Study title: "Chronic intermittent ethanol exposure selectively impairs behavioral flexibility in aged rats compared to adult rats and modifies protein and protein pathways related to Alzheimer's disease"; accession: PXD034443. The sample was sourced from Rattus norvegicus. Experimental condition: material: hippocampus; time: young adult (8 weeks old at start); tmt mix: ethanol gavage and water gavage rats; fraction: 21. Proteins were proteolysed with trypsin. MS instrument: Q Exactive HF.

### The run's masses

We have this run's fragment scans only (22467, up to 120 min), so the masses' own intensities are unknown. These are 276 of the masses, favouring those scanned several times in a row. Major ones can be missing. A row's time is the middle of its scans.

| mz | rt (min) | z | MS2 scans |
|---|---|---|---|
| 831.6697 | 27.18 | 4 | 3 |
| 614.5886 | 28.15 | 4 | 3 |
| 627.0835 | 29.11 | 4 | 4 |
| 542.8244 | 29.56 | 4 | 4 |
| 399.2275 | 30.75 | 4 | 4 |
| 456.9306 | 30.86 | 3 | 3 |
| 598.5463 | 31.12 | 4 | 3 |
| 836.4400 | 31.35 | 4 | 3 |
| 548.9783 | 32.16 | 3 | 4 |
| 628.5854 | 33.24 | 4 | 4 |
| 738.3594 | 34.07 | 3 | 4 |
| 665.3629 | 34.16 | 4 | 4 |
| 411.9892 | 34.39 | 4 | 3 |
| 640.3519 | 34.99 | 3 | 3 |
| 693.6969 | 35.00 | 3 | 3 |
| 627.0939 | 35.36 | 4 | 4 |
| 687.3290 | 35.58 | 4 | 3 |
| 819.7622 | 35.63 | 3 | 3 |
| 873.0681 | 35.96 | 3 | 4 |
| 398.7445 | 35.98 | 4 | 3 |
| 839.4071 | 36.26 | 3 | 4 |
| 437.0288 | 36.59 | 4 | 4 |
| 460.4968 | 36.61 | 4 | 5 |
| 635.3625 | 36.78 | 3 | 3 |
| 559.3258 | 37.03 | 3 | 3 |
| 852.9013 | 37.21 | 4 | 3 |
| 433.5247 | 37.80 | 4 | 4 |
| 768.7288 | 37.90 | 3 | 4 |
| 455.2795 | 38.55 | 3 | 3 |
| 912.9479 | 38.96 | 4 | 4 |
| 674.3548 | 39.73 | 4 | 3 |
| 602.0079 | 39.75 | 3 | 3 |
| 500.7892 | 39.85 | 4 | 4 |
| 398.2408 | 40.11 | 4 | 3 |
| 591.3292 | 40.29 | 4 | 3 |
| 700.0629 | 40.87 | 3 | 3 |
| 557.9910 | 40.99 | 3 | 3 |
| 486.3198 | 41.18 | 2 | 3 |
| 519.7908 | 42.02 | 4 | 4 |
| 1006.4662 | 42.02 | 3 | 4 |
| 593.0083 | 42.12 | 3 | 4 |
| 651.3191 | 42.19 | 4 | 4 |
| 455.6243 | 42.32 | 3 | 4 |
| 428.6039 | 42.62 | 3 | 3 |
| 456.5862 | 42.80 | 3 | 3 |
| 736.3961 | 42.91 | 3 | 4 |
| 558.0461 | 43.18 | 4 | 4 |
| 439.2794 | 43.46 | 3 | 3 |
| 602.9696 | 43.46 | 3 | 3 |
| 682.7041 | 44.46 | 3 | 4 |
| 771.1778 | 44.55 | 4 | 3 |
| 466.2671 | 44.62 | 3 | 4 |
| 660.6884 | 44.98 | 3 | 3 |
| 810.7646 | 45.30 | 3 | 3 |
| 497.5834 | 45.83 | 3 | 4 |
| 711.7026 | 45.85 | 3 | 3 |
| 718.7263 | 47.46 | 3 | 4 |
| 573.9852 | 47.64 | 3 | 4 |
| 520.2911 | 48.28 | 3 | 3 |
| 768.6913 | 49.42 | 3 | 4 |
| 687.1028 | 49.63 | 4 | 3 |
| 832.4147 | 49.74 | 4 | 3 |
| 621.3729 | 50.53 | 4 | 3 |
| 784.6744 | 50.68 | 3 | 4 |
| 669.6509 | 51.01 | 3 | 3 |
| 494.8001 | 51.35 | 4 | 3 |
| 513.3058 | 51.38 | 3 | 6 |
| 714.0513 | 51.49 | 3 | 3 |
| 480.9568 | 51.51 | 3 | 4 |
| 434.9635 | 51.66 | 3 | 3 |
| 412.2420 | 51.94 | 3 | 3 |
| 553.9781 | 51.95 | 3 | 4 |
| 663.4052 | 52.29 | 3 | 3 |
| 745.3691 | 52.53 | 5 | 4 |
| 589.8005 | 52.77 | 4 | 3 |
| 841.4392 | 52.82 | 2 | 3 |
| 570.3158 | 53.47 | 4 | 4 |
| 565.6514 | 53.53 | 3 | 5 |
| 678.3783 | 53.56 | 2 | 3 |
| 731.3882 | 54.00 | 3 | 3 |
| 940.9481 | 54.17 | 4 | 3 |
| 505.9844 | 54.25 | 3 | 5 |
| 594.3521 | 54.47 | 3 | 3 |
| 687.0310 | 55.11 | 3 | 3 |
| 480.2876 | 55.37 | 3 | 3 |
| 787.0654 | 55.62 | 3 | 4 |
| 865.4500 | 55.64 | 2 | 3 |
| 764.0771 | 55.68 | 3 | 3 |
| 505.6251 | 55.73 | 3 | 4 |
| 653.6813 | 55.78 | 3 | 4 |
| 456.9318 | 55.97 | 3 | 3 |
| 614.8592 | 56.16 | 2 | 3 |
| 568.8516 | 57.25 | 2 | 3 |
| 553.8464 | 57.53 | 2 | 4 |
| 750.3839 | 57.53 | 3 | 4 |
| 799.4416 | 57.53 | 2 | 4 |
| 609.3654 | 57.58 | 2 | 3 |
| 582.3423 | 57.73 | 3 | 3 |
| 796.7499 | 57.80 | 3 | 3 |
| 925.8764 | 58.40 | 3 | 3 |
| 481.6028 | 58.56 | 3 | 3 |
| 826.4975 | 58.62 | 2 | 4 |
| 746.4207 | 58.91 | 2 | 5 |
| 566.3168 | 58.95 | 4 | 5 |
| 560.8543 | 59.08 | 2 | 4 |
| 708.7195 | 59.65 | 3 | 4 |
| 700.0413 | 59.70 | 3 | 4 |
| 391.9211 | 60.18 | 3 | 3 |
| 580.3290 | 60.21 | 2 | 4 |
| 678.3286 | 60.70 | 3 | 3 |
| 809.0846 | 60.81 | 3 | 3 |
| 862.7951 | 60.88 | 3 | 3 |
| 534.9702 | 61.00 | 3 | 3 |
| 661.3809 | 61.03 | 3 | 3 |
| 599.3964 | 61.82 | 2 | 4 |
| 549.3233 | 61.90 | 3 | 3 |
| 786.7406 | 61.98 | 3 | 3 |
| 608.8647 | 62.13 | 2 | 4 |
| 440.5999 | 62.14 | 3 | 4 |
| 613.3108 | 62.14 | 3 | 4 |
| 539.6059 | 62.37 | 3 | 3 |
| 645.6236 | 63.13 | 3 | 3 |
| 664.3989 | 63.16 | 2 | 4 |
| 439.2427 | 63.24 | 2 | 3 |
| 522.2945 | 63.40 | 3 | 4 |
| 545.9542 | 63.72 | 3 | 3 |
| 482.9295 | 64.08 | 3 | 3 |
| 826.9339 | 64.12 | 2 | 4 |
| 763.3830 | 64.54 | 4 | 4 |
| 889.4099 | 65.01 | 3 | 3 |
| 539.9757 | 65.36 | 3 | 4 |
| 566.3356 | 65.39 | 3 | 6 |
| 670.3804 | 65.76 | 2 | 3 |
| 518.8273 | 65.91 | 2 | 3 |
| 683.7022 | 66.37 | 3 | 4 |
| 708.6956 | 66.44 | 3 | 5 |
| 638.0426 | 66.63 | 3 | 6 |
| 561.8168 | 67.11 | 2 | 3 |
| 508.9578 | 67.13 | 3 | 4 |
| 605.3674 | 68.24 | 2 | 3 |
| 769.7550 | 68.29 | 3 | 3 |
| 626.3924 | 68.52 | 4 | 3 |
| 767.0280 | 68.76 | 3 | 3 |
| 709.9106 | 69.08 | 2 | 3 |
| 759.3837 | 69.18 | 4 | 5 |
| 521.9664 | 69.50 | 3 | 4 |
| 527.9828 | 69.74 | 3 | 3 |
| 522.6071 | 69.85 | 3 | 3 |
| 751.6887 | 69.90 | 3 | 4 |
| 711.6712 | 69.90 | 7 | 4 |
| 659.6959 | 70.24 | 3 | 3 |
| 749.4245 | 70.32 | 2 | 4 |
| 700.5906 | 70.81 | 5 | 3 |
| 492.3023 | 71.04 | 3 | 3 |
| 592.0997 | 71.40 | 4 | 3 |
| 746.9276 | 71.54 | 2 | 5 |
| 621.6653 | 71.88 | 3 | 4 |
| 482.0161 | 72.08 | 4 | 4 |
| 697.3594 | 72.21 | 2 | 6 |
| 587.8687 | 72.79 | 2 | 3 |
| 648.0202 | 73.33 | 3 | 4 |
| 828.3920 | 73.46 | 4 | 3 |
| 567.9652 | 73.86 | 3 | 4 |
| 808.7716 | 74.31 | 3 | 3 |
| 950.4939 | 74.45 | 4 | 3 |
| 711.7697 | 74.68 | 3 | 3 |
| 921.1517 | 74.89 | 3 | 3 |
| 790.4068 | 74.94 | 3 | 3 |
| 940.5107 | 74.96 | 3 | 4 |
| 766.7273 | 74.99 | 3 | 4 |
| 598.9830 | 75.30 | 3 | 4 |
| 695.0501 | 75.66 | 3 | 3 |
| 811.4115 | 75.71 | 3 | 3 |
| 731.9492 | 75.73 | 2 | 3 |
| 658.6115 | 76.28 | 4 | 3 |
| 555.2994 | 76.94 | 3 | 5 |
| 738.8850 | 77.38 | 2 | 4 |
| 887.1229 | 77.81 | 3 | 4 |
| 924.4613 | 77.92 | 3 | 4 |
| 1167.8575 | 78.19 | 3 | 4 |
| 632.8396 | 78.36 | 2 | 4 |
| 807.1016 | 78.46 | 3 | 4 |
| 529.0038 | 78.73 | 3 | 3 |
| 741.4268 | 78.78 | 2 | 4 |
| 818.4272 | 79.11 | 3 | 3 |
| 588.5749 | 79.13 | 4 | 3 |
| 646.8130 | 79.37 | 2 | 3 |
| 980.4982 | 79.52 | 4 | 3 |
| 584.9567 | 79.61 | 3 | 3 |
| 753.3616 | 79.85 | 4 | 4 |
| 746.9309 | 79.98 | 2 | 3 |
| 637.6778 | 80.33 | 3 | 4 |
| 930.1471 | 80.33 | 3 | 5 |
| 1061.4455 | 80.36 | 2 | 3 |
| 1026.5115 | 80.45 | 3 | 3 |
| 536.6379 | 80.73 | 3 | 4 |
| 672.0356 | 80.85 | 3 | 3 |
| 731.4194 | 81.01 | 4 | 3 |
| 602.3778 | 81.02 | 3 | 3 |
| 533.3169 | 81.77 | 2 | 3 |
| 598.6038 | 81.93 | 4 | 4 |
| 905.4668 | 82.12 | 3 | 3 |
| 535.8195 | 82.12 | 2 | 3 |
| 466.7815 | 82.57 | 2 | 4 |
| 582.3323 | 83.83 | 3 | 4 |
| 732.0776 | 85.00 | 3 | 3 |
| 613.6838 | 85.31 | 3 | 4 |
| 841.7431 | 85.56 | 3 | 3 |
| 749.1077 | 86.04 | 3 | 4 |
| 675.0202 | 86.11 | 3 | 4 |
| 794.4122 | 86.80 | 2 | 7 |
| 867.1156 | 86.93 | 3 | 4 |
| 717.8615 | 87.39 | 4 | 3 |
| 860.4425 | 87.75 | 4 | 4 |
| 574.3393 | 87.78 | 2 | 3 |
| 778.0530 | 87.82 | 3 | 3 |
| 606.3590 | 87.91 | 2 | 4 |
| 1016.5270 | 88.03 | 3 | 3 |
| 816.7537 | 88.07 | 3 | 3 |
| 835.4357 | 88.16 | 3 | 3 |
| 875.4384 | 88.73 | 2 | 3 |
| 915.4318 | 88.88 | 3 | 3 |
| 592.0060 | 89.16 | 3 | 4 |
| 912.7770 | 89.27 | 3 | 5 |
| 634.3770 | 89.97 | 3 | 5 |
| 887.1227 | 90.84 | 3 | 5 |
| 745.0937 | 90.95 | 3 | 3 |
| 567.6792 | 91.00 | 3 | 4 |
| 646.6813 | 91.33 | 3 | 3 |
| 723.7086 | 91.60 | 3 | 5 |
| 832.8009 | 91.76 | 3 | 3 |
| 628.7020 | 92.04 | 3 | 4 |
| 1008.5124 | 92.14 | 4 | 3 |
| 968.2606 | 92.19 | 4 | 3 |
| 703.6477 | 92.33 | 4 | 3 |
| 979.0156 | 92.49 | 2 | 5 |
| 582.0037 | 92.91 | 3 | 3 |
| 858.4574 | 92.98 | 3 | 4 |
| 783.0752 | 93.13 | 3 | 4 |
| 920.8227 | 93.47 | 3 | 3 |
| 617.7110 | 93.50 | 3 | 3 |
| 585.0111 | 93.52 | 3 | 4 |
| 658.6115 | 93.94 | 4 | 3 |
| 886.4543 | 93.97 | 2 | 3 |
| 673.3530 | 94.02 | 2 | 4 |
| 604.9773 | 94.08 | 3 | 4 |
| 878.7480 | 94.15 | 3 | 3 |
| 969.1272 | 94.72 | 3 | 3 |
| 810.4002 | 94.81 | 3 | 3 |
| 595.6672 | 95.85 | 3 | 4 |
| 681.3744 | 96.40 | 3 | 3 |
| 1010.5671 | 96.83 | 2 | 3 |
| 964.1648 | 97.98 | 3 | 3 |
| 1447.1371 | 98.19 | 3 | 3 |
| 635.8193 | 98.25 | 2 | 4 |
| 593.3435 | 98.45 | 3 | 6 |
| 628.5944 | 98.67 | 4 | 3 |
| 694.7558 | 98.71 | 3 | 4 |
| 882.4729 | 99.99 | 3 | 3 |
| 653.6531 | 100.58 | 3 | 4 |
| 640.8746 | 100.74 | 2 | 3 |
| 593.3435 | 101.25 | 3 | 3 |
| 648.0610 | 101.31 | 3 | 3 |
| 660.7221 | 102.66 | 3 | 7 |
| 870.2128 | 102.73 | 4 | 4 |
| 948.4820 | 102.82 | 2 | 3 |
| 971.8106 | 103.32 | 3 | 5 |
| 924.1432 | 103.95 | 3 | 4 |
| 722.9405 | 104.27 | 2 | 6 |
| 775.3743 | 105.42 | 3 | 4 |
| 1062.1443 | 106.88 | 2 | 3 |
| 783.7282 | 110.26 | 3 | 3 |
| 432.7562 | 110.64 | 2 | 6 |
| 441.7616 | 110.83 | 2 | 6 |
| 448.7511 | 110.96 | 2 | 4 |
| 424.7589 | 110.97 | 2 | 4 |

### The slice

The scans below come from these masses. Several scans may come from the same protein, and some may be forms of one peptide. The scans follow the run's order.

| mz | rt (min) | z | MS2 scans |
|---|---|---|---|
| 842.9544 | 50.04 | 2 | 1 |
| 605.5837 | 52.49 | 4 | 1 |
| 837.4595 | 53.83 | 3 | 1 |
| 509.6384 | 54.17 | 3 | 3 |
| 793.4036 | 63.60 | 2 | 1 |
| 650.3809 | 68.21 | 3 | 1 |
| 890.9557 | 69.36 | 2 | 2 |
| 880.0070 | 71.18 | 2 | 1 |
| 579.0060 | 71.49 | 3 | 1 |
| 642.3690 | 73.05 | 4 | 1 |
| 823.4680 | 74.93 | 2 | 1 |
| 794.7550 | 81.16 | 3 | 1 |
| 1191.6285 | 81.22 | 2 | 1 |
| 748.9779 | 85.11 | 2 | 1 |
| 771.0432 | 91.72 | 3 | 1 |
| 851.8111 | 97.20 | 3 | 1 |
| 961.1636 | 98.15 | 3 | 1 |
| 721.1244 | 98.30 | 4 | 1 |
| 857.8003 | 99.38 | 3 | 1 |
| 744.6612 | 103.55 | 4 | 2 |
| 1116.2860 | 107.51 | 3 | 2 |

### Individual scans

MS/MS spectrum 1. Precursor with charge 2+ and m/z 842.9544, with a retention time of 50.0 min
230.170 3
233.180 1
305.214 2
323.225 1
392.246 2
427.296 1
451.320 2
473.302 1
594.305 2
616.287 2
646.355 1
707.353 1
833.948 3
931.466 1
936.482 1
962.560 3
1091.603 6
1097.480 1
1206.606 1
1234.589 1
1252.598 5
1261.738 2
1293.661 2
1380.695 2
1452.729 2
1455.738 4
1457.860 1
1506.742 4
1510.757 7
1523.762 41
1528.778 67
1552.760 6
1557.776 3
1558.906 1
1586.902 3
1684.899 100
Assigned peaks: 305.214 [whole tag], 392.246 [b1], 451.320 [y1], 594.305 [b3], 833.948 [precursor-H2O++], 1091.603 [y7], 1234.589 [b9], 1293.661 [y9], 1684.899 [precursor]
Candidates:
- [+304.2071]-SSDEAYAIAK[+304.2071] plus a sodium ion in place of a proton (+21.982 Da), site not determined [about even]
Source protein: Succinate--CoA ligase [ADP-forming] subunit beta, mitochondrial (Sucla2, A0A8I6A1U8), if the peptide is right

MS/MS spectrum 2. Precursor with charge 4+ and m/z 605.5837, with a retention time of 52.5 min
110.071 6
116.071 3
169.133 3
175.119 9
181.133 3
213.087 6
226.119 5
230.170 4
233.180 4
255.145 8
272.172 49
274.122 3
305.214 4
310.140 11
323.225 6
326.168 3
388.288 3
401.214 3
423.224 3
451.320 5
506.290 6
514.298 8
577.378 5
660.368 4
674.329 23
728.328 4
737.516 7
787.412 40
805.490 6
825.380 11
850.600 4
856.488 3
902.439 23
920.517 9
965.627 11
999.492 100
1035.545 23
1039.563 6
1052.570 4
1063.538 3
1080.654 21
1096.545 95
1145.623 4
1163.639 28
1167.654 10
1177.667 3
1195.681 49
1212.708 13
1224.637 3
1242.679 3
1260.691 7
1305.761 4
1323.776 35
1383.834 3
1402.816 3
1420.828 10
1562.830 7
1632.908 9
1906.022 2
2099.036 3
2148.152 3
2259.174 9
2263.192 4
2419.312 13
Assigned peaks: 175.119 [y1], 213.087 [PD internal], 255.145 [y2-NH3], 272.172 [y2], 274.122 [IC[+57.0215] internal], 305.214 [whole tag], 310.140 [PPD internal], 326.168 [PDI internal], 401.214 [y3], 423.224 [PPDI internal], 514.298 [y4], 674.329 [y5], 728.328 [PDIC[+57.0215]LE internal], 787.412 [y6], 902.439 [y7], 999.492 [y8], 1096.545 [y9], 1305.761 [b6-H2O], 1323.776 [b6], 1402.816 [b7-H2O], 1420.828 [b7], 1632.908 [b9], 1906.022 [b11], 2148.152 [b13], 2419.312 [precursor]
Candidates:
- [+304.2071]-KLDDDK[+304.2071]PPDIC[+57.0215]LEPR [more likely than not]
- K[+304.2071]LDDDK[+304.2071]PPDIC[+57.0215]LEPR [less likely]
Source protein: PHD finger protein 24 (Phf24, A0A8I6GMB9)

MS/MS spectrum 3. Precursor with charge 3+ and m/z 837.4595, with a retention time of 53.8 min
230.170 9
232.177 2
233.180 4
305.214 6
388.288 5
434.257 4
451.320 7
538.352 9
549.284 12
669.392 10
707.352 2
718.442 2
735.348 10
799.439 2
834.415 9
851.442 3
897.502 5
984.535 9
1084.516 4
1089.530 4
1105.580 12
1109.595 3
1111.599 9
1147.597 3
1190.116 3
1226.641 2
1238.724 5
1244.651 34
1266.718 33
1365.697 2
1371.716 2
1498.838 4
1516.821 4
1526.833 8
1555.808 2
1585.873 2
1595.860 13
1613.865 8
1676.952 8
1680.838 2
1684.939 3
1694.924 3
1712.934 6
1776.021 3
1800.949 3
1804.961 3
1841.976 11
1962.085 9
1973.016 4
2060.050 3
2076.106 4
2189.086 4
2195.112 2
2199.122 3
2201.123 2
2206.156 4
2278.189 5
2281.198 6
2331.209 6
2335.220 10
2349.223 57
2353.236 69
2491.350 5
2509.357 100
Assigned peaks: 305.214 [whole tag], 434.257 [b1], 451.320 [y1], 538.352 [y2], 549.284 [b2], 669.392 [y3], 707.352 [a4], 718.442 [GEVK[+304.2071] internal], 735.348 [b4], 834.415 [b5], 897.502 [y5], 984.535 [y6], 1147.597 [y7], 1226.641 [y8-H2O], 1238.724 [a6], 1244.651 [y8], 1266.718 [b6], 1498.838 [a8], 1526.833 [b8], 1585.873 [a9], 1595.860 [b9-H2O], 1613.865 [b9], 1676.952 [y9], 1684.939 [a10], 1694.924 [b10-H2O], 1712.934 [b10], 1776.021 [y10], 1841.976 [b11], 1962.085 [y12], 1973.016 [b12], 2060.050 [b13]
Candidates:
- [+304.2071]-EDGEVK[+304.2071]PYSVEMSK[+304.2071] [almost certain]
Source protein: COMM domain containing 8 (Commd8, B0K015)

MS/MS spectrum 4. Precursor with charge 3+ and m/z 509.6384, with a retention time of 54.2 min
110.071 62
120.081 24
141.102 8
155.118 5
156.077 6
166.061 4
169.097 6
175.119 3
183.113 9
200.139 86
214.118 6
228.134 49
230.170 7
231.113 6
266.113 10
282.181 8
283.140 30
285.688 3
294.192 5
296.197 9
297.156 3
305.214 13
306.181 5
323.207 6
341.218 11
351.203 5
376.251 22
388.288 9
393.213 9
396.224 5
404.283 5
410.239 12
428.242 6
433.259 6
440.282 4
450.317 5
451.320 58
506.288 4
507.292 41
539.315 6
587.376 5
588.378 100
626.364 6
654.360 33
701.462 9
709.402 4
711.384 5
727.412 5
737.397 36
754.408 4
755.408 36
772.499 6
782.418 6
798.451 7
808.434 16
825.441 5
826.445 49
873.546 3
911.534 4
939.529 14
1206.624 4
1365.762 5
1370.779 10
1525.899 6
Assigned peaks: 110.071 [imm H], 120.081 [imm F], 305.214 [whole tag], 376.251 [b1], 451.320 [y1], 507.292 [b2], 588.378 [y2], 626.364 [a3], 654.360 [b3], 701.462 [y3], 727.412 [a4], 737.397 [b4-H2O], 755.408 [b4], 772.499 [y4], 798.451 [a5], 808.434 [b5-H2O], 826.445 [b5], 873.546 [y5], 911.534 [a6], 939.529 [b6]
Candidates:
- [+304.2071]-AMFTAIHK[+304.2071] [almost certain]
Source protein: GMP reductase (Gmpr, A0ABK0LKF6)

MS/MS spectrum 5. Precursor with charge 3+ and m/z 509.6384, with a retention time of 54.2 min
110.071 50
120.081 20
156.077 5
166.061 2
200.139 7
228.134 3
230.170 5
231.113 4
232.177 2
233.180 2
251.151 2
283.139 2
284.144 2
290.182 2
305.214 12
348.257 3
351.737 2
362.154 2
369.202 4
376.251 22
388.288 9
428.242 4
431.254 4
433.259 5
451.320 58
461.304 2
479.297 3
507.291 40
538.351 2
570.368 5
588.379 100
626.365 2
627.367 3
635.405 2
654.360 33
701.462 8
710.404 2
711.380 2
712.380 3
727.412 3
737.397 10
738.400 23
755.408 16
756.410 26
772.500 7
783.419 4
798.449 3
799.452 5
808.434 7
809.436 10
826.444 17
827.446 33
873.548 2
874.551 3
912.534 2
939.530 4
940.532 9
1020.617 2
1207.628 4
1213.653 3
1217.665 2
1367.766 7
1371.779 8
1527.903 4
The same precursor as scan 4 and at about the same time. Recurring here: that scan's b4, b5, b6, y1, y2, y3, y4 and y5.
Assigned peaks: 110.071 [imm H], 120.081 [imm F], 251.151 [IH internal], 305.214 [whole tag], 348.257 [a1], 376.251 [b1], 451.320 [y1], 479.297 [a2], 507.291 [b2], 570.368 [y2-H2O], 588.379 [y2], 626.365 [a3], 654.360 [b3], 701.462 [y3], 727.412 [a4], 737.397 [b4-H2O], 755.408 [b4], 772.500 [y4], 798.449 [a5], 808.434 [b5-H2O], 826.444 [b5], 873.548 [y5], 939.530 [b6], 1020.617 [y6]
Candidates:
- [+304.2071]-AMFTAIHK[+304.2071] [almost certain]
Source protein: GMP reductase (Gmpr, A0ABK0LKF6)

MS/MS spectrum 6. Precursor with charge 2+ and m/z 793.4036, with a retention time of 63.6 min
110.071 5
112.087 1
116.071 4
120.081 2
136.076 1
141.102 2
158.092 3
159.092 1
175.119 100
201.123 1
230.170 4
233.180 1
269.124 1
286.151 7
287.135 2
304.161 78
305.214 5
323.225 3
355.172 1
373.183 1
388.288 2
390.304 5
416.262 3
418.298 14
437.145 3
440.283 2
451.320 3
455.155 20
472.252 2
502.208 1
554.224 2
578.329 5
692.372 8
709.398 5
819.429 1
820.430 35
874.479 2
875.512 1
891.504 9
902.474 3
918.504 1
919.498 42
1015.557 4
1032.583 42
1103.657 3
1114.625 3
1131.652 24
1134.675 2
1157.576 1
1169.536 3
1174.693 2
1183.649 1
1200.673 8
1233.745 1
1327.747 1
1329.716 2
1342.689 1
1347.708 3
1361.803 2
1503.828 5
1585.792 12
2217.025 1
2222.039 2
Assigned peaks: 112.087 [imm R-NH3], 158.092 [y1-NH3], 175.119 [y1], 286.151 [y2-H2O], 287.135 [y2-NH3], 304.161 [y2], 305.214 [whole tag], 390.304 [a1], 418.298 [b1], 437.145 [y3-H2O], 440.283 [QVLV internal], 455.155 [y3], 502.208 [C[+57.0215]NQV internal], 554.224 [y4], 578.329 [b2], 692.372 [b3], 820.430 [b4], 891.504 [a5], 902.474 [b5-NH3], 919.498 [b5], 1015.557 [b6-NH3], 1032.583 [b6], 1103.657 [a7], 1114.625 [b7-NH3], 1131.652 [b7], 1585.792 [precursor]
Candidates:
- [+304.2071]-IC[+57.0215]NQVLVC[+47.9847]ER [highly likely]
Source protein: Succinate--CoA ligase [ADP-forming] subunit beta, mitochondrial (Sucla2, A0A8I6A1U8)

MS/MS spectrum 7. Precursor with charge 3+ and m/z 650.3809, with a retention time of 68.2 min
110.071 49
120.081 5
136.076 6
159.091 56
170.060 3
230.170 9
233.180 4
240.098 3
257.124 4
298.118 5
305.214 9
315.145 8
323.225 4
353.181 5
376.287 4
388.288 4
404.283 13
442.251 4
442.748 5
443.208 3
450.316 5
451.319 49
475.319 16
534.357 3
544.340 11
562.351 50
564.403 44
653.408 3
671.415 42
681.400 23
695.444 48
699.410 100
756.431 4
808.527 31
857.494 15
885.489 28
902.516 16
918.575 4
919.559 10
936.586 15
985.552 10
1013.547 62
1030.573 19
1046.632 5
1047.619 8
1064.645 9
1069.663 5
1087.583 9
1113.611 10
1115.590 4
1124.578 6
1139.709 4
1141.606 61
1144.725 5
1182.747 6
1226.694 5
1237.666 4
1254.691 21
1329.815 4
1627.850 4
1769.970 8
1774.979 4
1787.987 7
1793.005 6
Assigned peaks: 110.071 [imm H], 159.091 [imm W], 257.124 [QQ internal], 305.214 [whole tag], 315.145 [WQ internal], 376.287 [a1], 404.283 [b1], 451.319 [y1], 475.319 [b2], 534.357 [a3], 544.340 [b3-H2O], 562.351 [b3], 564.403 [y2], 671.415 [a4], 681.400 [b4-H2O], 695.444 [y3], 699.410 [b4], 808.527 [y4], 857.494 [a5], 885.489 [b5], 919.559 [y5-NH3], 936.586 [y5], 985.552 [a6], 1013.547 [b6], 1047.619 [y6-NH3], 1064.645 [y6], 1113.611 [a7], 1124.578 [b7-NH3], 1141.606 [b7], 1226.694 [a8], 1237.666 [b8-NH3], 1254.691 [b8]
Candidates:
- [+304.2071]-VASHWQQLMLK[+304.2071] [almost certain]
Source protein: Triple functional domain protein (Trio, F1M0Z1)

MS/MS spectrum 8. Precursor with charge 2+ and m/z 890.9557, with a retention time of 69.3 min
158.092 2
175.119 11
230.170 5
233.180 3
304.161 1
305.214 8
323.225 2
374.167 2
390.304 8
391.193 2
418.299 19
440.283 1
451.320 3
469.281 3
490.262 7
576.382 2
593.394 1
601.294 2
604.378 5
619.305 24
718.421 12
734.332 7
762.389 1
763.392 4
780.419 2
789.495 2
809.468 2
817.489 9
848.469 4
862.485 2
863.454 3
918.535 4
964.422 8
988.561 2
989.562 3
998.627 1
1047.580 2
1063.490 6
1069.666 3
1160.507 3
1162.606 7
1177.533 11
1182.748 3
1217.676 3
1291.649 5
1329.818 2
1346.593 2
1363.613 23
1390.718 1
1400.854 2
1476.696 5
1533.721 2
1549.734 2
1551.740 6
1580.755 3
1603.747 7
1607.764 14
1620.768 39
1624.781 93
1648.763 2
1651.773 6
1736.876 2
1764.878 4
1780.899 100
Assigned peaks: 158.092 [y1-NH3], 175.119 [y1], 304.161 [y2], 305.214 [whole tag], 374.167 [y3-NH3], 390.304 [a1], 391.193 [y3], 418.299 [b1], 490.262 [y4], 576.382 [a2], 601.294 [y5-H2O], 604.378 [b2], 619.305 [y5], 718.421 [b3], 734.332 [y6], 789.495 [a4], 817.489 [b4], 918.535 [b5], 964.422 [y8], 1047.580 [b6], 1063.490 [y9], 1160.507 [y10-NH3], 1162.606 [b7], 1177.533 [y10], 1291.649 [b8], 1346.593 [y11-NH3], 1363.613 [y11], 1390.718 [b9], 1780.899 [precursor]
Candidates:
- [+304.2071]-LWNVTEDEVSER [almost certain]
Source protein: Protein odr-4 homolog (Odr4, A0A8I6AVP7)

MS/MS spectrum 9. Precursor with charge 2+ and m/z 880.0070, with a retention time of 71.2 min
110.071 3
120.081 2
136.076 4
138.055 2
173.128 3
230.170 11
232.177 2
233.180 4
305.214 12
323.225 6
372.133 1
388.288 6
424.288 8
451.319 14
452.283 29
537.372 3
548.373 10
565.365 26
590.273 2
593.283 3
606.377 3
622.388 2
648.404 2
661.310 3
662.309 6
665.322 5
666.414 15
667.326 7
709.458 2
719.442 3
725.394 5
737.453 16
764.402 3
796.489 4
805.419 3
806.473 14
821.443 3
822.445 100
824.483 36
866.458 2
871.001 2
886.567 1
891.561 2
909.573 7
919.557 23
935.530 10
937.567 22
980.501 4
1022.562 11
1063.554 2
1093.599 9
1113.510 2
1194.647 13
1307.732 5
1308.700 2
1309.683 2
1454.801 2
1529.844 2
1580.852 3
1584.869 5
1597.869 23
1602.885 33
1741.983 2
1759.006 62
Assigned peaks: 120.081 [imm F], 305.214 [whole tag], 372.133 [PC[+57.0215]N internal], 424.288 [a1], 451.319 [y1], 452.283 [b1], 537.372 [a2], 565.365 [b2], 648.404 [b3-H2O], 666.414 [b3], 709.458 [a4], 719.442 [b4-H2O], 725.394 [y3], 737.453 [b4], 796.489 [a5], 805.419 [y4-NH3], 806.473 [b5-H2O], 822.445 [y4], 824.483 [b5], 871.001 [precursor-H2O++], 909.573 [a6], 919.557 [b6-H2O], 935.530 [y5], 937.567 [b6], 1022.562 [y6], 1093.599 [y7], 1194.647 [b8], 1307.732 [y9], 1308.700 [b9], 1759.006 [precursor]
Candidates:
- [+304.2071]-FITASLPC[+57.0215]NK[+304.2071] [almost certain]
Source protein: Receptor-type tyrosine-protein phosphatase S (Ptprs, Q64605)

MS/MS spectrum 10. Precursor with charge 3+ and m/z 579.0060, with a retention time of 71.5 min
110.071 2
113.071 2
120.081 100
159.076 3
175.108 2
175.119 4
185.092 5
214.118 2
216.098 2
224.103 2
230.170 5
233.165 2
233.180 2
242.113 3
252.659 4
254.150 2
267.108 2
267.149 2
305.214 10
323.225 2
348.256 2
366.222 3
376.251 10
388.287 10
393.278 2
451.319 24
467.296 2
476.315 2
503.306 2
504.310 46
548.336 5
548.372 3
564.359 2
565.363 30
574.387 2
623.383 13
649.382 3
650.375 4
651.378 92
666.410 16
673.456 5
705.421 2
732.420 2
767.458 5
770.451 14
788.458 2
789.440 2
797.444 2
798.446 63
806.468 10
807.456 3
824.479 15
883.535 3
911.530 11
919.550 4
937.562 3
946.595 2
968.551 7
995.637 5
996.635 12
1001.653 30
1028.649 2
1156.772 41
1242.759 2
Assigned peaks: 120.081 [imm F], 159.076 [GT internal], 216.098 [TN internal], 305.214 [whole tag], 348.256 [a1], 376.251 [b1], 451.319 [y1], 476.315 [a2], 504.310 [b2], 548.336 [y2-NH3], 565.363 [y2], 623.383 [a3], 649.382 [y3-NH3], 651.378 [b3], 666.410 [y3], 767.458 [y4], 770.451 [a4], 798.446 [b4], 806.468 [y5-H2O], 807.456 [y5-NH3], 824.479 [y5], 883.535 [a5], 911.530 [b5], 919.550 [y6-H2O], 937.562 [y6], 968.551 [b6]
Candidates:
- [+304.2071]-AQFFLGTTNK[+304.2071] [almost certain]
Source protein: Armadillo repeat-containing protein 1 (Armc1, A0A9K3Y717)

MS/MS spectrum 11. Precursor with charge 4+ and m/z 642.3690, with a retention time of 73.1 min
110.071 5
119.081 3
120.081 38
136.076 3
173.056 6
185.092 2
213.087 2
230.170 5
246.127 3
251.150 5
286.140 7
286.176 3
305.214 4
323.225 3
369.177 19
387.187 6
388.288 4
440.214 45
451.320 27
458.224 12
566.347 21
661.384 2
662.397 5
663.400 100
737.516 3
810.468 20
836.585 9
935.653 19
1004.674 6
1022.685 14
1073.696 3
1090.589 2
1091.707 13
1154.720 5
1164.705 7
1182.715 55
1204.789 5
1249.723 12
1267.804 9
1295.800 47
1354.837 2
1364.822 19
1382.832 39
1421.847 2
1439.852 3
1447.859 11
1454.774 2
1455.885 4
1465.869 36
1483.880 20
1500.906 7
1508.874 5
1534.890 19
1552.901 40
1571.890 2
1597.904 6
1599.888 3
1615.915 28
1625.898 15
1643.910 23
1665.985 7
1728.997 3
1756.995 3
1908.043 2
Assigned peaks: 120.081 [imm F], 185.092 [PD-CO internal], 213.087 [PD internal], 286.176 [VVS internal], 305.214 [whole tag], 451.320 [y1], 566.347 [y2], 663.400 [y3], 737.516 [b1], 810.468 [y4], 836.585 [b2], 935.653 [b3], 1004.674 [b4-H2O], 1022.685 [b4], 1154.720 [a5], 1164.705 [b5-H2O], 1182.715 [b5], 1267.804 [a6], 1295.800 [b6], 1354.837 [a7], 1364.822 [b7-H2O], 1382.832 [b7], 1455.885 [a8], 1465.869 [b8-H2O], 1483.880 [b8], 1615.915 [a9], 1625.898 [b9-H2O], 1643.910 [b9], 1728.997 [a10], 1756.995 [b10]
Candidates:
- [+304.2071]-K[+304.2071]VVSC[+57.0215]LSTC[+57.0215]IFPDK[+304.2071] [almost certain]
Source protein: GDP-L-fucose synthase (Gfus, G3V762)

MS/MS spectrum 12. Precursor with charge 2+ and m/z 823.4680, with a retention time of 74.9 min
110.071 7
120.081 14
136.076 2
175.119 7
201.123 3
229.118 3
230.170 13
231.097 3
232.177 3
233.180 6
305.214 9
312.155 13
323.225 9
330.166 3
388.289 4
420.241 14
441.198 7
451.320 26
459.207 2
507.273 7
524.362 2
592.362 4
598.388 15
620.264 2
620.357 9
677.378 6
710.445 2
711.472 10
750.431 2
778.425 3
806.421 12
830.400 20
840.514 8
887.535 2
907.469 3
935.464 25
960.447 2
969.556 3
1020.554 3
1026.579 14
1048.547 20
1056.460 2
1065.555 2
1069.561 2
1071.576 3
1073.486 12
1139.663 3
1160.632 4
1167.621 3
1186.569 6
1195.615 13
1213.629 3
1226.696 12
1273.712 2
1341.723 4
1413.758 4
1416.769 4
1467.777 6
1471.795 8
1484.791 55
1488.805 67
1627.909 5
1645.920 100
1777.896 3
Assigned peaks: 120.081 [imm F], 305.214 [whole tag], 420.241 [b1], 451.320 [y1], 507.273 [b2], 592.362 [a3], 598.388 [y2], 620.357 [b3], 677.378 [b4], 711.472 [y3], 778.425 [a5], 806.421 [b5], 840.514 [y4], 907.469 [a6], 935.464 [b6], 969.556 [y5], 1020.554 [a7], 1026.579 [y6], 1048.547 [b7], 1139.663 [y7], 1167.621 [a8], 1195.615 [b8], 1226.696 [y8], 1645.920 [precursor]
Candidates:
- [+304.2071]-DSLGEELFK[+304.2071] [almost certain]
Source protein: Guanylate cyclase soluble subunit alpha-1 (Gucy1a1, P19686)

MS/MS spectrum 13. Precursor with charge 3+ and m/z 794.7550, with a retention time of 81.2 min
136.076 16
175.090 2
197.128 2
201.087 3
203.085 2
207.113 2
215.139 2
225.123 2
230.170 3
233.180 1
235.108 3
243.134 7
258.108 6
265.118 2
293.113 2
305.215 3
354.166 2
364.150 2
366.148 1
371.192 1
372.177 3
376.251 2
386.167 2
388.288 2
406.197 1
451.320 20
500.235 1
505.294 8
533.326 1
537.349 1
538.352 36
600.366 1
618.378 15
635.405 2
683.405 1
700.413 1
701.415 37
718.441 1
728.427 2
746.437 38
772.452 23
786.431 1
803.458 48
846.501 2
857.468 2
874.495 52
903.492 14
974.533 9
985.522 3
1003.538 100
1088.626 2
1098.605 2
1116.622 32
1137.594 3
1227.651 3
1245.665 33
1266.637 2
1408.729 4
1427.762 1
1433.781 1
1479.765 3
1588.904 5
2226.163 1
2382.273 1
Assigned peaks: 136.076 [imm Y], 175.090 [AM-CO internal], 201.087 [AE internal], 203.085 [AM internal], 207.113 [YA-CO internal], 215.139 [EL-CO internal], 225.123 [EL-H2O internal], 235.108 [YA internal], 243.134 [EL internal], 258.108 [GAE internal], 265.118 [EY-CO internal], 293.113 [EY internal], 305.215 [whole tag], 354.166 [EIE-H2O internal], 364.150 [EYA internal], 366.148 [YAM internal], 371.192 [ELQ internal], 372.177 [EIE internal], 376.251 [b1], 386.167 [QGAE internal], 406.197 [IEY internal], 451.320 [y1], 505.294 [b2], 538.352 [y2], 600.366 [b3-H2O], 618.378 [b3], 683.405 [y3-H2O], 701.415 [y3], 718.441 [a4], 728.427 [b4-H2O], 746.437 [b4], 772.452 [y4], 786.431 [b5-NH3], 803.458 [b5], 846.501 [a6], 857.468 [b6-NH3], 874.495 [b6], 903.492 [y5], 974.533 [y6], 985.522 [b7-H2O], 1003.538 [b7], 1088.626 [a8], 1098.605 [b8-H2O], 1116.622 [b8], 1137.594 [y7], 1227.651 [b9-H2O], 1245.665 [b9], 1266.637 [y8], 1408.729 [b10], 1479.765 [b11]
Candidates:
- [+304.2071]-AELQGAEIEYAMAYSK[+304.2071] [almost certain]
Source protein: Myeloid-derived growth factor (Mydgf, A0A8I5ZTQ0)

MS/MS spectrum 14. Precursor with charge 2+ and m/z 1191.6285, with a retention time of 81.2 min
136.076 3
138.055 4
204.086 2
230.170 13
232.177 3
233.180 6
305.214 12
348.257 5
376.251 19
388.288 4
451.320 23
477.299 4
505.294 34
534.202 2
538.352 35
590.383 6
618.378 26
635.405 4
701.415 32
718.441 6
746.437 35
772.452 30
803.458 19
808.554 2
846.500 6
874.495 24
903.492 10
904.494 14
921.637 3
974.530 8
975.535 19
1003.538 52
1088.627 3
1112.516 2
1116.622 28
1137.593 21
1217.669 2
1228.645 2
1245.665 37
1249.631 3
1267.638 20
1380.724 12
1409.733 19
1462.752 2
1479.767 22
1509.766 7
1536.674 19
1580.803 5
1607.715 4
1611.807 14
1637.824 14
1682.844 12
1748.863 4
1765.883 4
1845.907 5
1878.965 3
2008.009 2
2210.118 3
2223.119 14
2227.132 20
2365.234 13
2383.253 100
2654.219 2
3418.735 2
Same neutral mass as scan 13, in a different charge state and at about the same time. Recurring here: that scan's b11, y1, y2, y3, y4, y5, y6 and y7.
Assigned peaks: 136.076 [imm Y], 305.214 [whole tag], 348.257 [a1], 376.251 [b1], 451.320 [y1], 477.299 [a2], 505.294 [b2], 538.352 [y2], 590.383 [a3], 618.378 [b3], 701.415 [y3], 718.441 [a4], 746.437 [b4], 772.452 [y4], 803.458 [b5], 846.500 [a6], 874.495 [b6], 903.492 [y5], 974.530 [y6], 1003.538 [b7], 1088.627 [a8], 1116.622 [b8], 1137.593 [y7], 1217.669 [a9], 1228.645 [b9-NH3], 1245.665 [b9], 1479.767 [b11]
Candidates:
- [+304.2071]-AELQGAEIEYAMAYSK[+304.2071] [almost certain]
Source protein: Myeloid-derived growth factor (Mydgf, A0A8I5ZTQ0)

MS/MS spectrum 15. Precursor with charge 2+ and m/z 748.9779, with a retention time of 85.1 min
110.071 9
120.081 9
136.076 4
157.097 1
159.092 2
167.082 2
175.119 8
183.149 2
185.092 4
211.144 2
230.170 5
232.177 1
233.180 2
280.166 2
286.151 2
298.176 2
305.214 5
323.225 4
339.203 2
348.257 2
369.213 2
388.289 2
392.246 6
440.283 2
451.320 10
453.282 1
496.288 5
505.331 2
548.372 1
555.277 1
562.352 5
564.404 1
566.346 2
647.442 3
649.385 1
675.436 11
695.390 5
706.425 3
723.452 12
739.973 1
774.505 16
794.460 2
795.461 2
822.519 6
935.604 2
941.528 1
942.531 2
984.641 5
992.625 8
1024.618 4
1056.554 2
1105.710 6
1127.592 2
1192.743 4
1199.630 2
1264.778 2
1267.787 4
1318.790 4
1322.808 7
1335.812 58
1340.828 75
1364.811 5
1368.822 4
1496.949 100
Assigned peaks: 175.119 [y1], 286.151 [y2-NH3], 305.214 [whole tag], 339.203 [PLQ internal], 392.246 [b1], 496.288 [y4-NH3], 505.331 [b2], 562.352 [b3], 647.442 [a4], 675.436 [b4], 706.425 [y6-NH3], 723.452 [y6], 739.973 [precursor-H2O++], 774.505 [b5], 822.519 [y7], 935.604 [y8], 984.641 [b7], 992.625 [y9], 1105.710 [y10], 1496.949 [precursor]
Candidates:
- [+304.2071]-SLGIVPLPLQR [almost certain]
Source protein: Microtubule-associated protein 1S (Map1s, P0C5W1)

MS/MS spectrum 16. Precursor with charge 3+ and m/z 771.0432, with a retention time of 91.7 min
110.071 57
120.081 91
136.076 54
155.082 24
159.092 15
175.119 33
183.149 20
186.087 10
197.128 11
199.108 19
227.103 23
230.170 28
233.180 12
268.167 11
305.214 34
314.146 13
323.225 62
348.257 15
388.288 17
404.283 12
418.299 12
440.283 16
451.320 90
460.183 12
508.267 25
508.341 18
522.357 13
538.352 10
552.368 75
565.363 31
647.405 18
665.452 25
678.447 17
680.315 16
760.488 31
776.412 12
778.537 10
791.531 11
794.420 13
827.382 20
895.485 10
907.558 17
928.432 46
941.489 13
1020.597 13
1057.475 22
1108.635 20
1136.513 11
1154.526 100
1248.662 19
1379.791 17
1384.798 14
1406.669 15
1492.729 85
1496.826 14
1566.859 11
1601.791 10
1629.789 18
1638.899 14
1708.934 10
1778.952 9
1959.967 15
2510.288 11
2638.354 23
Assigned peaks: 120.081 [imm F], 136.076 [imm Y], 159.092 [imm W], 175.119 [y1], 268.167 [GPL internal], 314.146 [b3], 460.183 [b4-NH3], 508.267 [y3], 680.315 [y5], 827.382 [y6], 928.432 [y7], 1057.475 [y8], 1136.513 [y9-H2O], 1154.526 [y9]
Candidates:
- QNAYIATQGPLPETFGDFWR [highly likely]
Source protein: Receptor-type tyrosine-protein phosphatase S (Ptprs, Q64605)

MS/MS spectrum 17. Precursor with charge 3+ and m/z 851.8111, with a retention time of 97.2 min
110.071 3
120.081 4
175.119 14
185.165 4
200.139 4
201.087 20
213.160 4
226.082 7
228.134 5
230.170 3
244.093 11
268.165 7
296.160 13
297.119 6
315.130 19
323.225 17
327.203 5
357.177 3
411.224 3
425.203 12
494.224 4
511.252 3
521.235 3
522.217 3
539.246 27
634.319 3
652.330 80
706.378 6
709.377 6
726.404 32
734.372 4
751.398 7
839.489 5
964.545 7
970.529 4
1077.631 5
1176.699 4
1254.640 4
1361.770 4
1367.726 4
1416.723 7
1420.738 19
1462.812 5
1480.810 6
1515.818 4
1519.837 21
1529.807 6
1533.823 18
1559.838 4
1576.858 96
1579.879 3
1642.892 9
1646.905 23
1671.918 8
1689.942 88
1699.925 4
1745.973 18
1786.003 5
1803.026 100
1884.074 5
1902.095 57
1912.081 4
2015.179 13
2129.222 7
Assigned peaks: nothing assigned
Candidates: no peptide assigned

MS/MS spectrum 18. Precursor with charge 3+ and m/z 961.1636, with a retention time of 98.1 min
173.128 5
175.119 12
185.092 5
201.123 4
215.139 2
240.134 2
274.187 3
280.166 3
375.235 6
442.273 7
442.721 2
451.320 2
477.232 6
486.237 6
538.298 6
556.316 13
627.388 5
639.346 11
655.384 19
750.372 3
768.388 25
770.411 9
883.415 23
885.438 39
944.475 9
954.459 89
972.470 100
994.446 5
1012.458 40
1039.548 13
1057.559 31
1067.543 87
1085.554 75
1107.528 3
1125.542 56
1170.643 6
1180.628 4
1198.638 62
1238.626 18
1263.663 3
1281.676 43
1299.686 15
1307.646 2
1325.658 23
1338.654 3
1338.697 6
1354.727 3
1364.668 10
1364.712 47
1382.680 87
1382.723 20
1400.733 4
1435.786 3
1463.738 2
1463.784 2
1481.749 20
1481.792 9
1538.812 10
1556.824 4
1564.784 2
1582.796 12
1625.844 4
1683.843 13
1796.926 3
Assigned peaks: 173.128 [SL-CO internal], 175.119 [y1], 201.123 [SL internal], 215.139 [LT internal], 274.187 [y2], 375.235 [y3], 442.273 [b1], 538.298 [y4], 556.316 [b2], 627.388 [a3], 639.346 [y5], 655.384 [b3], 750.372 [y6-H2O], 768.388 [y6], 770.411 [b4], 883.415 [y7], 885.438 [b5], 944.475 [a6], 954.459 [b6-H2O], 972.470 [b6], 994.446 [y8-H2O], 1012.458 [y8], 1057.559 [b17++], 1067.543 [b7-H2O], 1085.554 [b7], 1107.528 [y9-H2O], 1125.542 [y9], 1170.643 [a8], 1180.628 [b8-H2O], 1198.638 [b8], 1238.626 [y10], 1281.676 [b9-H2O], 1299.686 [b9], 1307.646 [y11-H2O], 1325.658 [y11], 1364.668 [y12-H2O], 1382.680 [y12], 1382.723 [b10-H2O], 1400.733 [b10], 1463.738 [y13-H2O], 1481.749 [y13], 1481.792 [b11-H2O], 1538.812 [b12-H2O], 1556.824 [b12], 1564.784 [y14-H2O], 1582.796 [y14], 1625.844 [b13-H2O], 1683.843 [y15], 1796.926 [y16]
Candidates:
- [+304.2071]-HNVDDSLLTTVGSLLEDETYTVR [almost certain]
Source protein: Receptor-type tyrosine-protein phosphatase S (Ptprs, Q64605)

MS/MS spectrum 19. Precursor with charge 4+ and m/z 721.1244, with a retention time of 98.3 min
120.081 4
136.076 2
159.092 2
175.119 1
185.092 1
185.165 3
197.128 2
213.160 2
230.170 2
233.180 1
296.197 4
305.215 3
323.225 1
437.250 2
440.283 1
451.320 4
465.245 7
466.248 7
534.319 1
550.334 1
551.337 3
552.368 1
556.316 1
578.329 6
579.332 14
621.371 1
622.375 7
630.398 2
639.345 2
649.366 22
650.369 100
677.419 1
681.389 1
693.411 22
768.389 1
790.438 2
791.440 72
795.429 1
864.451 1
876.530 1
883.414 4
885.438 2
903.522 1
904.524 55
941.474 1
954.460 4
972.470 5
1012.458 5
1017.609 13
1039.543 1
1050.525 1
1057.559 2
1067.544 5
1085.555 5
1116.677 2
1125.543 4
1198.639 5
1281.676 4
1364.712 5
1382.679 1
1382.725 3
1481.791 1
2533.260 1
The same neutral mass as scan 18, at another charge and at about the same time. The peaks in common include that scan's b17++, y1, y5, y6, y7, y8, y9 and y12.
Assigned peaks: 136.076 [imm Y], 175.119 [y1], 305.215 [whole tag], 556.316 [b2], 639.345 [y5], 768.389 [y6], 883.414 [y7], 885.438 [b5], 954.460 [b6-H2O], 972.470 [b6], 1012.458 [y8], 1057.559 [b17++], 1067.544 [b7-H2O], 1085.555 [b7], 1125.543 [y9], 1198.639 [b8], 1281.676 [b9-H2O], 1382.679 [y12], 1382.725 [b10-H2O], 1481.791 [b11-H2O]
Candidates:
- [+304.2071]-HNVDDSLLTTVGSLLEDETYTVR [highly likely]
Source protein: Receptor-type tyrosine-protein phosphatase S (Ptprs, Q64605)

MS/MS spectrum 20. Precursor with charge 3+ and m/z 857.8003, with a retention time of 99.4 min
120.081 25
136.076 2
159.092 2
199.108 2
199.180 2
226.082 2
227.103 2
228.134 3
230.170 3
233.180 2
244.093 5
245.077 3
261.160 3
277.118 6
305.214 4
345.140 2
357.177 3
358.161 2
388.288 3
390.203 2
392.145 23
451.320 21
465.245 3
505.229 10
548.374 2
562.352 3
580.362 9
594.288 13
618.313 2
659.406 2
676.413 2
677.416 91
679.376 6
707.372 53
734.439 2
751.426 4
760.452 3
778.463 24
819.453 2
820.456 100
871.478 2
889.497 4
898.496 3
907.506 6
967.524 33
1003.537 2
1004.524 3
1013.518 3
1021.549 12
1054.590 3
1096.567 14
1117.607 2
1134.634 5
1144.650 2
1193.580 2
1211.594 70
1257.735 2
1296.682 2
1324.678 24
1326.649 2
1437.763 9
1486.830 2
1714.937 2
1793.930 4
Assigned peaks: 120.081 [imm F], 199.108 [TP internal], 226.082 [NE-H2O internal], 227.103 [PE internal], 228.134 [LN internal], 244.093 [NE internal], 245.077 [ED internal], 261.160 [LF internal], 277.118 [FE internal], 305.214 [whole tag], 345.140 [NET internal], 357.177 [LNE internal], 358.161 [EDL internal], 390.203 [LFE internal], 392.145 [FED internal], 451.320 [y1], 465.245 [b1], 505.229 [LFED internal], 562.352 [y2-H2O], 580.362 [y2], 594.288 [b2], 659.406 [y3-H2O], 677.416 [y3], 679.376 [a3], 707.372 [b3], 760.452 [y4-H2O], 778.463 [y4], 820.456 [b4], 889.497 [y5-H2O], 907.506 [y5], 967.524 [b5], 1003.537 [y6-H2O], 1004.524 [y6-NH3], 1021.549 [y6], 1096.567 [b6], 1117.607 [y7-NH3], 1134.634 [y7], 1193.580 [b7-H2O], 1211.594 [b7], 1296.682 [a8], 1324.678 [b8], 1437.763 [b9], 1793.930 [b12]
Candidates:
- [+304.2071]-C[+57.0215]EILFEDLLLNETPEK[+304.2071] [almost certain]
Source protein: Protein odr-4 homolog (Odr4, A0A8I6AVP7)

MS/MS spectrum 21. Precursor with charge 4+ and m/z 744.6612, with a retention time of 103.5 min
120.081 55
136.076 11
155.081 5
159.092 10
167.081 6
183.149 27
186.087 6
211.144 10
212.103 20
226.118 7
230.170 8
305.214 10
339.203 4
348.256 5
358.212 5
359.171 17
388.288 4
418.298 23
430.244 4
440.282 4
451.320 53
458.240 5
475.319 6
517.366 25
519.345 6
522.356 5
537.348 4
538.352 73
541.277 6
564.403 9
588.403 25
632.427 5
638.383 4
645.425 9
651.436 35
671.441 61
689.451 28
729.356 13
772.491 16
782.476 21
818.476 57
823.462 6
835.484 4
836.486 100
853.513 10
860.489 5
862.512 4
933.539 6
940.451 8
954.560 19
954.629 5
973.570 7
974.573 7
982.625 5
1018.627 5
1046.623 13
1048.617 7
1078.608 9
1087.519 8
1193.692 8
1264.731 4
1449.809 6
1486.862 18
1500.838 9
Assigned peaks: 120.081 [imm F], 183.149 [PL-CO internal], 186.087 [AN internal], 211.144 [PL internal], 212.103 [PN internal], 305.214 [whole tag], 358.212 [PLF internal], 359.171 [PNF internal], 418.298 [b1], 451.320 [y1], 458.240 [PNFV internal], 517.366 [b2], 538.352 [y2], 588.403 [b3], 651.436 [y3], 671.441 [b4-H2O], 689.451 [b4], 772.491 [b5-CH4SO], 782.476 [y4], 818.476 [b5-H2O], 836.486 [b5], 853.513 [y5], 933.539 [b6], 954.560 [y6], 982.625 [b7-CH4SO], 1018.627 [a7], 1046.623 [b7], 1193.692 [b8], 1264.731 [b9], 1449.809 [b11], 1500.838 [b12-CH4SO]
Candidates:
- [+304.2071]-LVATM[+15.9949]PLFANADPNFVTAMLSK[+304.2071] [almost certain]
Source protein: Potassium/sodium hyperpolarization-activated cyclic nucleotide-gated channel 1 (Hcn1, Q9JKB0)

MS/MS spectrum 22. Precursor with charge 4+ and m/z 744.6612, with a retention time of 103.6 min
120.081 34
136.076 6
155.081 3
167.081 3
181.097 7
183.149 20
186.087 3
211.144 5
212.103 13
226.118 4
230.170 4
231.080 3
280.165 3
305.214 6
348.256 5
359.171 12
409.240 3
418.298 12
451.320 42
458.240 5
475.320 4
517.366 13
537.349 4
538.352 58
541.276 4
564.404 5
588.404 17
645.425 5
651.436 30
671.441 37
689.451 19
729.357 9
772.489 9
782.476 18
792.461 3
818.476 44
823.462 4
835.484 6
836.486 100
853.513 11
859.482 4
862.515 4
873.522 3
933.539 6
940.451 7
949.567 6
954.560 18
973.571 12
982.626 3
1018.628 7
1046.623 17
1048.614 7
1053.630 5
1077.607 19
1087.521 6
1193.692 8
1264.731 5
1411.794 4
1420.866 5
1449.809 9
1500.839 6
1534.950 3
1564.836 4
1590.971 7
Same precursor as scan 21 and at about the same time. The peaks in common include scan 21's b9, b11, y1, y2, y3, y4, y5 and y6.
Assigned peaks: 120.081 [imm F], 183.149 [PL-CO internal], 186.087 [AN internal], 211.144 [PL internal], 212.103 [PN internal], 305.214 [whole tag], 359.171 [PNF internal], 418.298 [b1], 451.320 [y1], 458.240 [PNFV internal], 517.366 [b2], 538.352 [y2], 588.404 [b3], 651.436 [y3], 671.441 [b4-H2O], 689.451 [b4], 772.489 [b5-CH4SO], 782.476 [y4], 818.476 [b5-H2O], 836.486 [b5], 853.513 [y5], 933.539 [b6], 954.560 [y6], 982.626 [b7-CH4SO], 1018.628 [a7], 1046.623 [b7], 1053.630 [y7], 1193.692 [b8], 1264.731 [b9], 1411.794 [y10], 1449.809 [b11], 1500.839 [b12-CH4SO], 1564.836 [b12]
Candidates:
- [+304.2071]-LVATM[+15.9949]PLFANADPNFVTAMLSK[+304.2071] [almost certain]
Source protein: Potassium/sodium hyperpolarization-activated cyclic nucleotide-gated channel 1 (Hcn1, Q9JKB0)

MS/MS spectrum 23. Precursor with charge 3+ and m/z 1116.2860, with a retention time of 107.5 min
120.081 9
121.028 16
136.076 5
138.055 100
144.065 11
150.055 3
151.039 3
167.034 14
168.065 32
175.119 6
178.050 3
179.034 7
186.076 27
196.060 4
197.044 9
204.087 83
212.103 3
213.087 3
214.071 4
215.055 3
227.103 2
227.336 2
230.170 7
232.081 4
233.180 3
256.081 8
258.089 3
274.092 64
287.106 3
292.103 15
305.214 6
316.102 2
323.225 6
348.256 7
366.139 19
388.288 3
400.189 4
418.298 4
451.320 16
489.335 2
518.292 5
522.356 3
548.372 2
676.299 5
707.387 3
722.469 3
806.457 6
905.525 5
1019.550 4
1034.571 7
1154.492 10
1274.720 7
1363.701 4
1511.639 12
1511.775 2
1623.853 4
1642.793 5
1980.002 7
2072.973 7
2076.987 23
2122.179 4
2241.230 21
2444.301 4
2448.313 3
Assigned peaks: nothing assigned
Candidates: no peptide assigned

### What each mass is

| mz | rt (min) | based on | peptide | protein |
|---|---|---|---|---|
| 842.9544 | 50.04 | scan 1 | [+304.2071]-SSDEAYAIAK[+304.2071], carrying a sodium ion in place of a proton (+21.982 Da) at an undetermined site (only a guess) | Sucla2, if the peptide is right |
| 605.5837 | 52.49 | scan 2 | [+304.2071]-KLDDDK[+304.2071]PPDIC[+57.0215]LEPR (site uncertain) | Phf24 |
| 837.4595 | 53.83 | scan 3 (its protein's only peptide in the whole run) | [+304.2071]-EDGEVK[+304.2071]PYSVEMSK[+304.2071] | Commd8 (rests on one peptide) |
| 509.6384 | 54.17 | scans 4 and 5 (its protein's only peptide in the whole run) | [+304.2071]-AMFTAIHK[+304.2071] | Gmpr (rests on one peptide) |
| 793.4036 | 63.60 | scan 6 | [+304.2071]-IC[+57.0215]NQVLVC[+47.9847]ER | Sucla2 |
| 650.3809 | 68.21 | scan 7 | [+304.2071]-VASHWQQLMLK[+304.2071] | Trio |
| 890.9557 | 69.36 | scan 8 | [+304.2071]-LWNVTEDEVSER | Odr4 |
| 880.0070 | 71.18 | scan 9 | [+304.2071]-FITASLPC[+57.0215]NK[+304.2071] | Ptprs |
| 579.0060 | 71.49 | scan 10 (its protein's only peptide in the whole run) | [+304.2071]-AQFFLGTTNK[+304.2071] | Armc1 (rests on one peptide) |
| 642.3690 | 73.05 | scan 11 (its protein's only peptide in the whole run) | [+304.2071]-K[+304.2071]VVSC[+57.0215]LSTC[+57.0215]IFPDK[+304.2071] | Gfus (rests on one peptide) |
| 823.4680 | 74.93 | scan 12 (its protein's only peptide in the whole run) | [+304.2071]-DSLGEELFK[+304.2071] | Gucy1a1 (rests on one peptide) |
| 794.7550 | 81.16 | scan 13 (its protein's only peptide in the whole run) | [+304.2071]-AELQGAEIEYAMAYSK[+304.2071] | Mydgf (rests on one peptide) |
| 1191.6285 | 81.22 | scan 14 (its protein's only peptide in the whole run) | [+304.2071]-AELQGAEIEYAMAYSK[+304.2071] | Mydgf (rests on one peptide) |
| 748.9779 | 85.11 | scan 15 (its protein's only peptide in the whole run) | [+304.2071]-SLGIVPLPLQR | Map1s (rests on one peptide) |
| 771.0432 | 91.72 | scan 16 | QNAYIATQGPLPETFGDFWR | Ptprs |
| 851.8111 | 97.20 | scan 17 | unknown | - |
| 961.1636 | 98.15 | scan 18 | [+304.2071]-HNVDDSLLTTVGSLLEDETYTVR | Ptprs |
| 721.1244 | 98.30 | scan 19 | [+304.2071]-HNVDDSLLTTVGSLLEDETYTVR | Ptprs |
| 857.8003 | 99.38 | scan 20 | [+304.2071]-C[+57.0215]EILFEDLLLNETPEK[+304.2071] | Odr4 |
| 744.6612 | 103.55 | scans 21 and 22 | [+304.2071]-LVATM[+15.9949]PLFANADPNFVTAMLSK[+304.2071] | Hcn1 |
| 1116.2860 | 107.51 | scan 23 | unknown | - |

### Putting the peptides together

- Scans 8 and 20: 2 peptides of Protein odr-4 homolog (Odr4, A0A8I6AVP7). These scans cover residues 124-135 and 316-331 of its 447 residues.
- Scans 9, 16, 18 and 19: 3 peptides of Receptor-type tyrosine-protein phosphatase S (Ptprs, Q64605). These scans cover residues 465-487, 1417-1436 and 1656-1665 of its 1907 residues.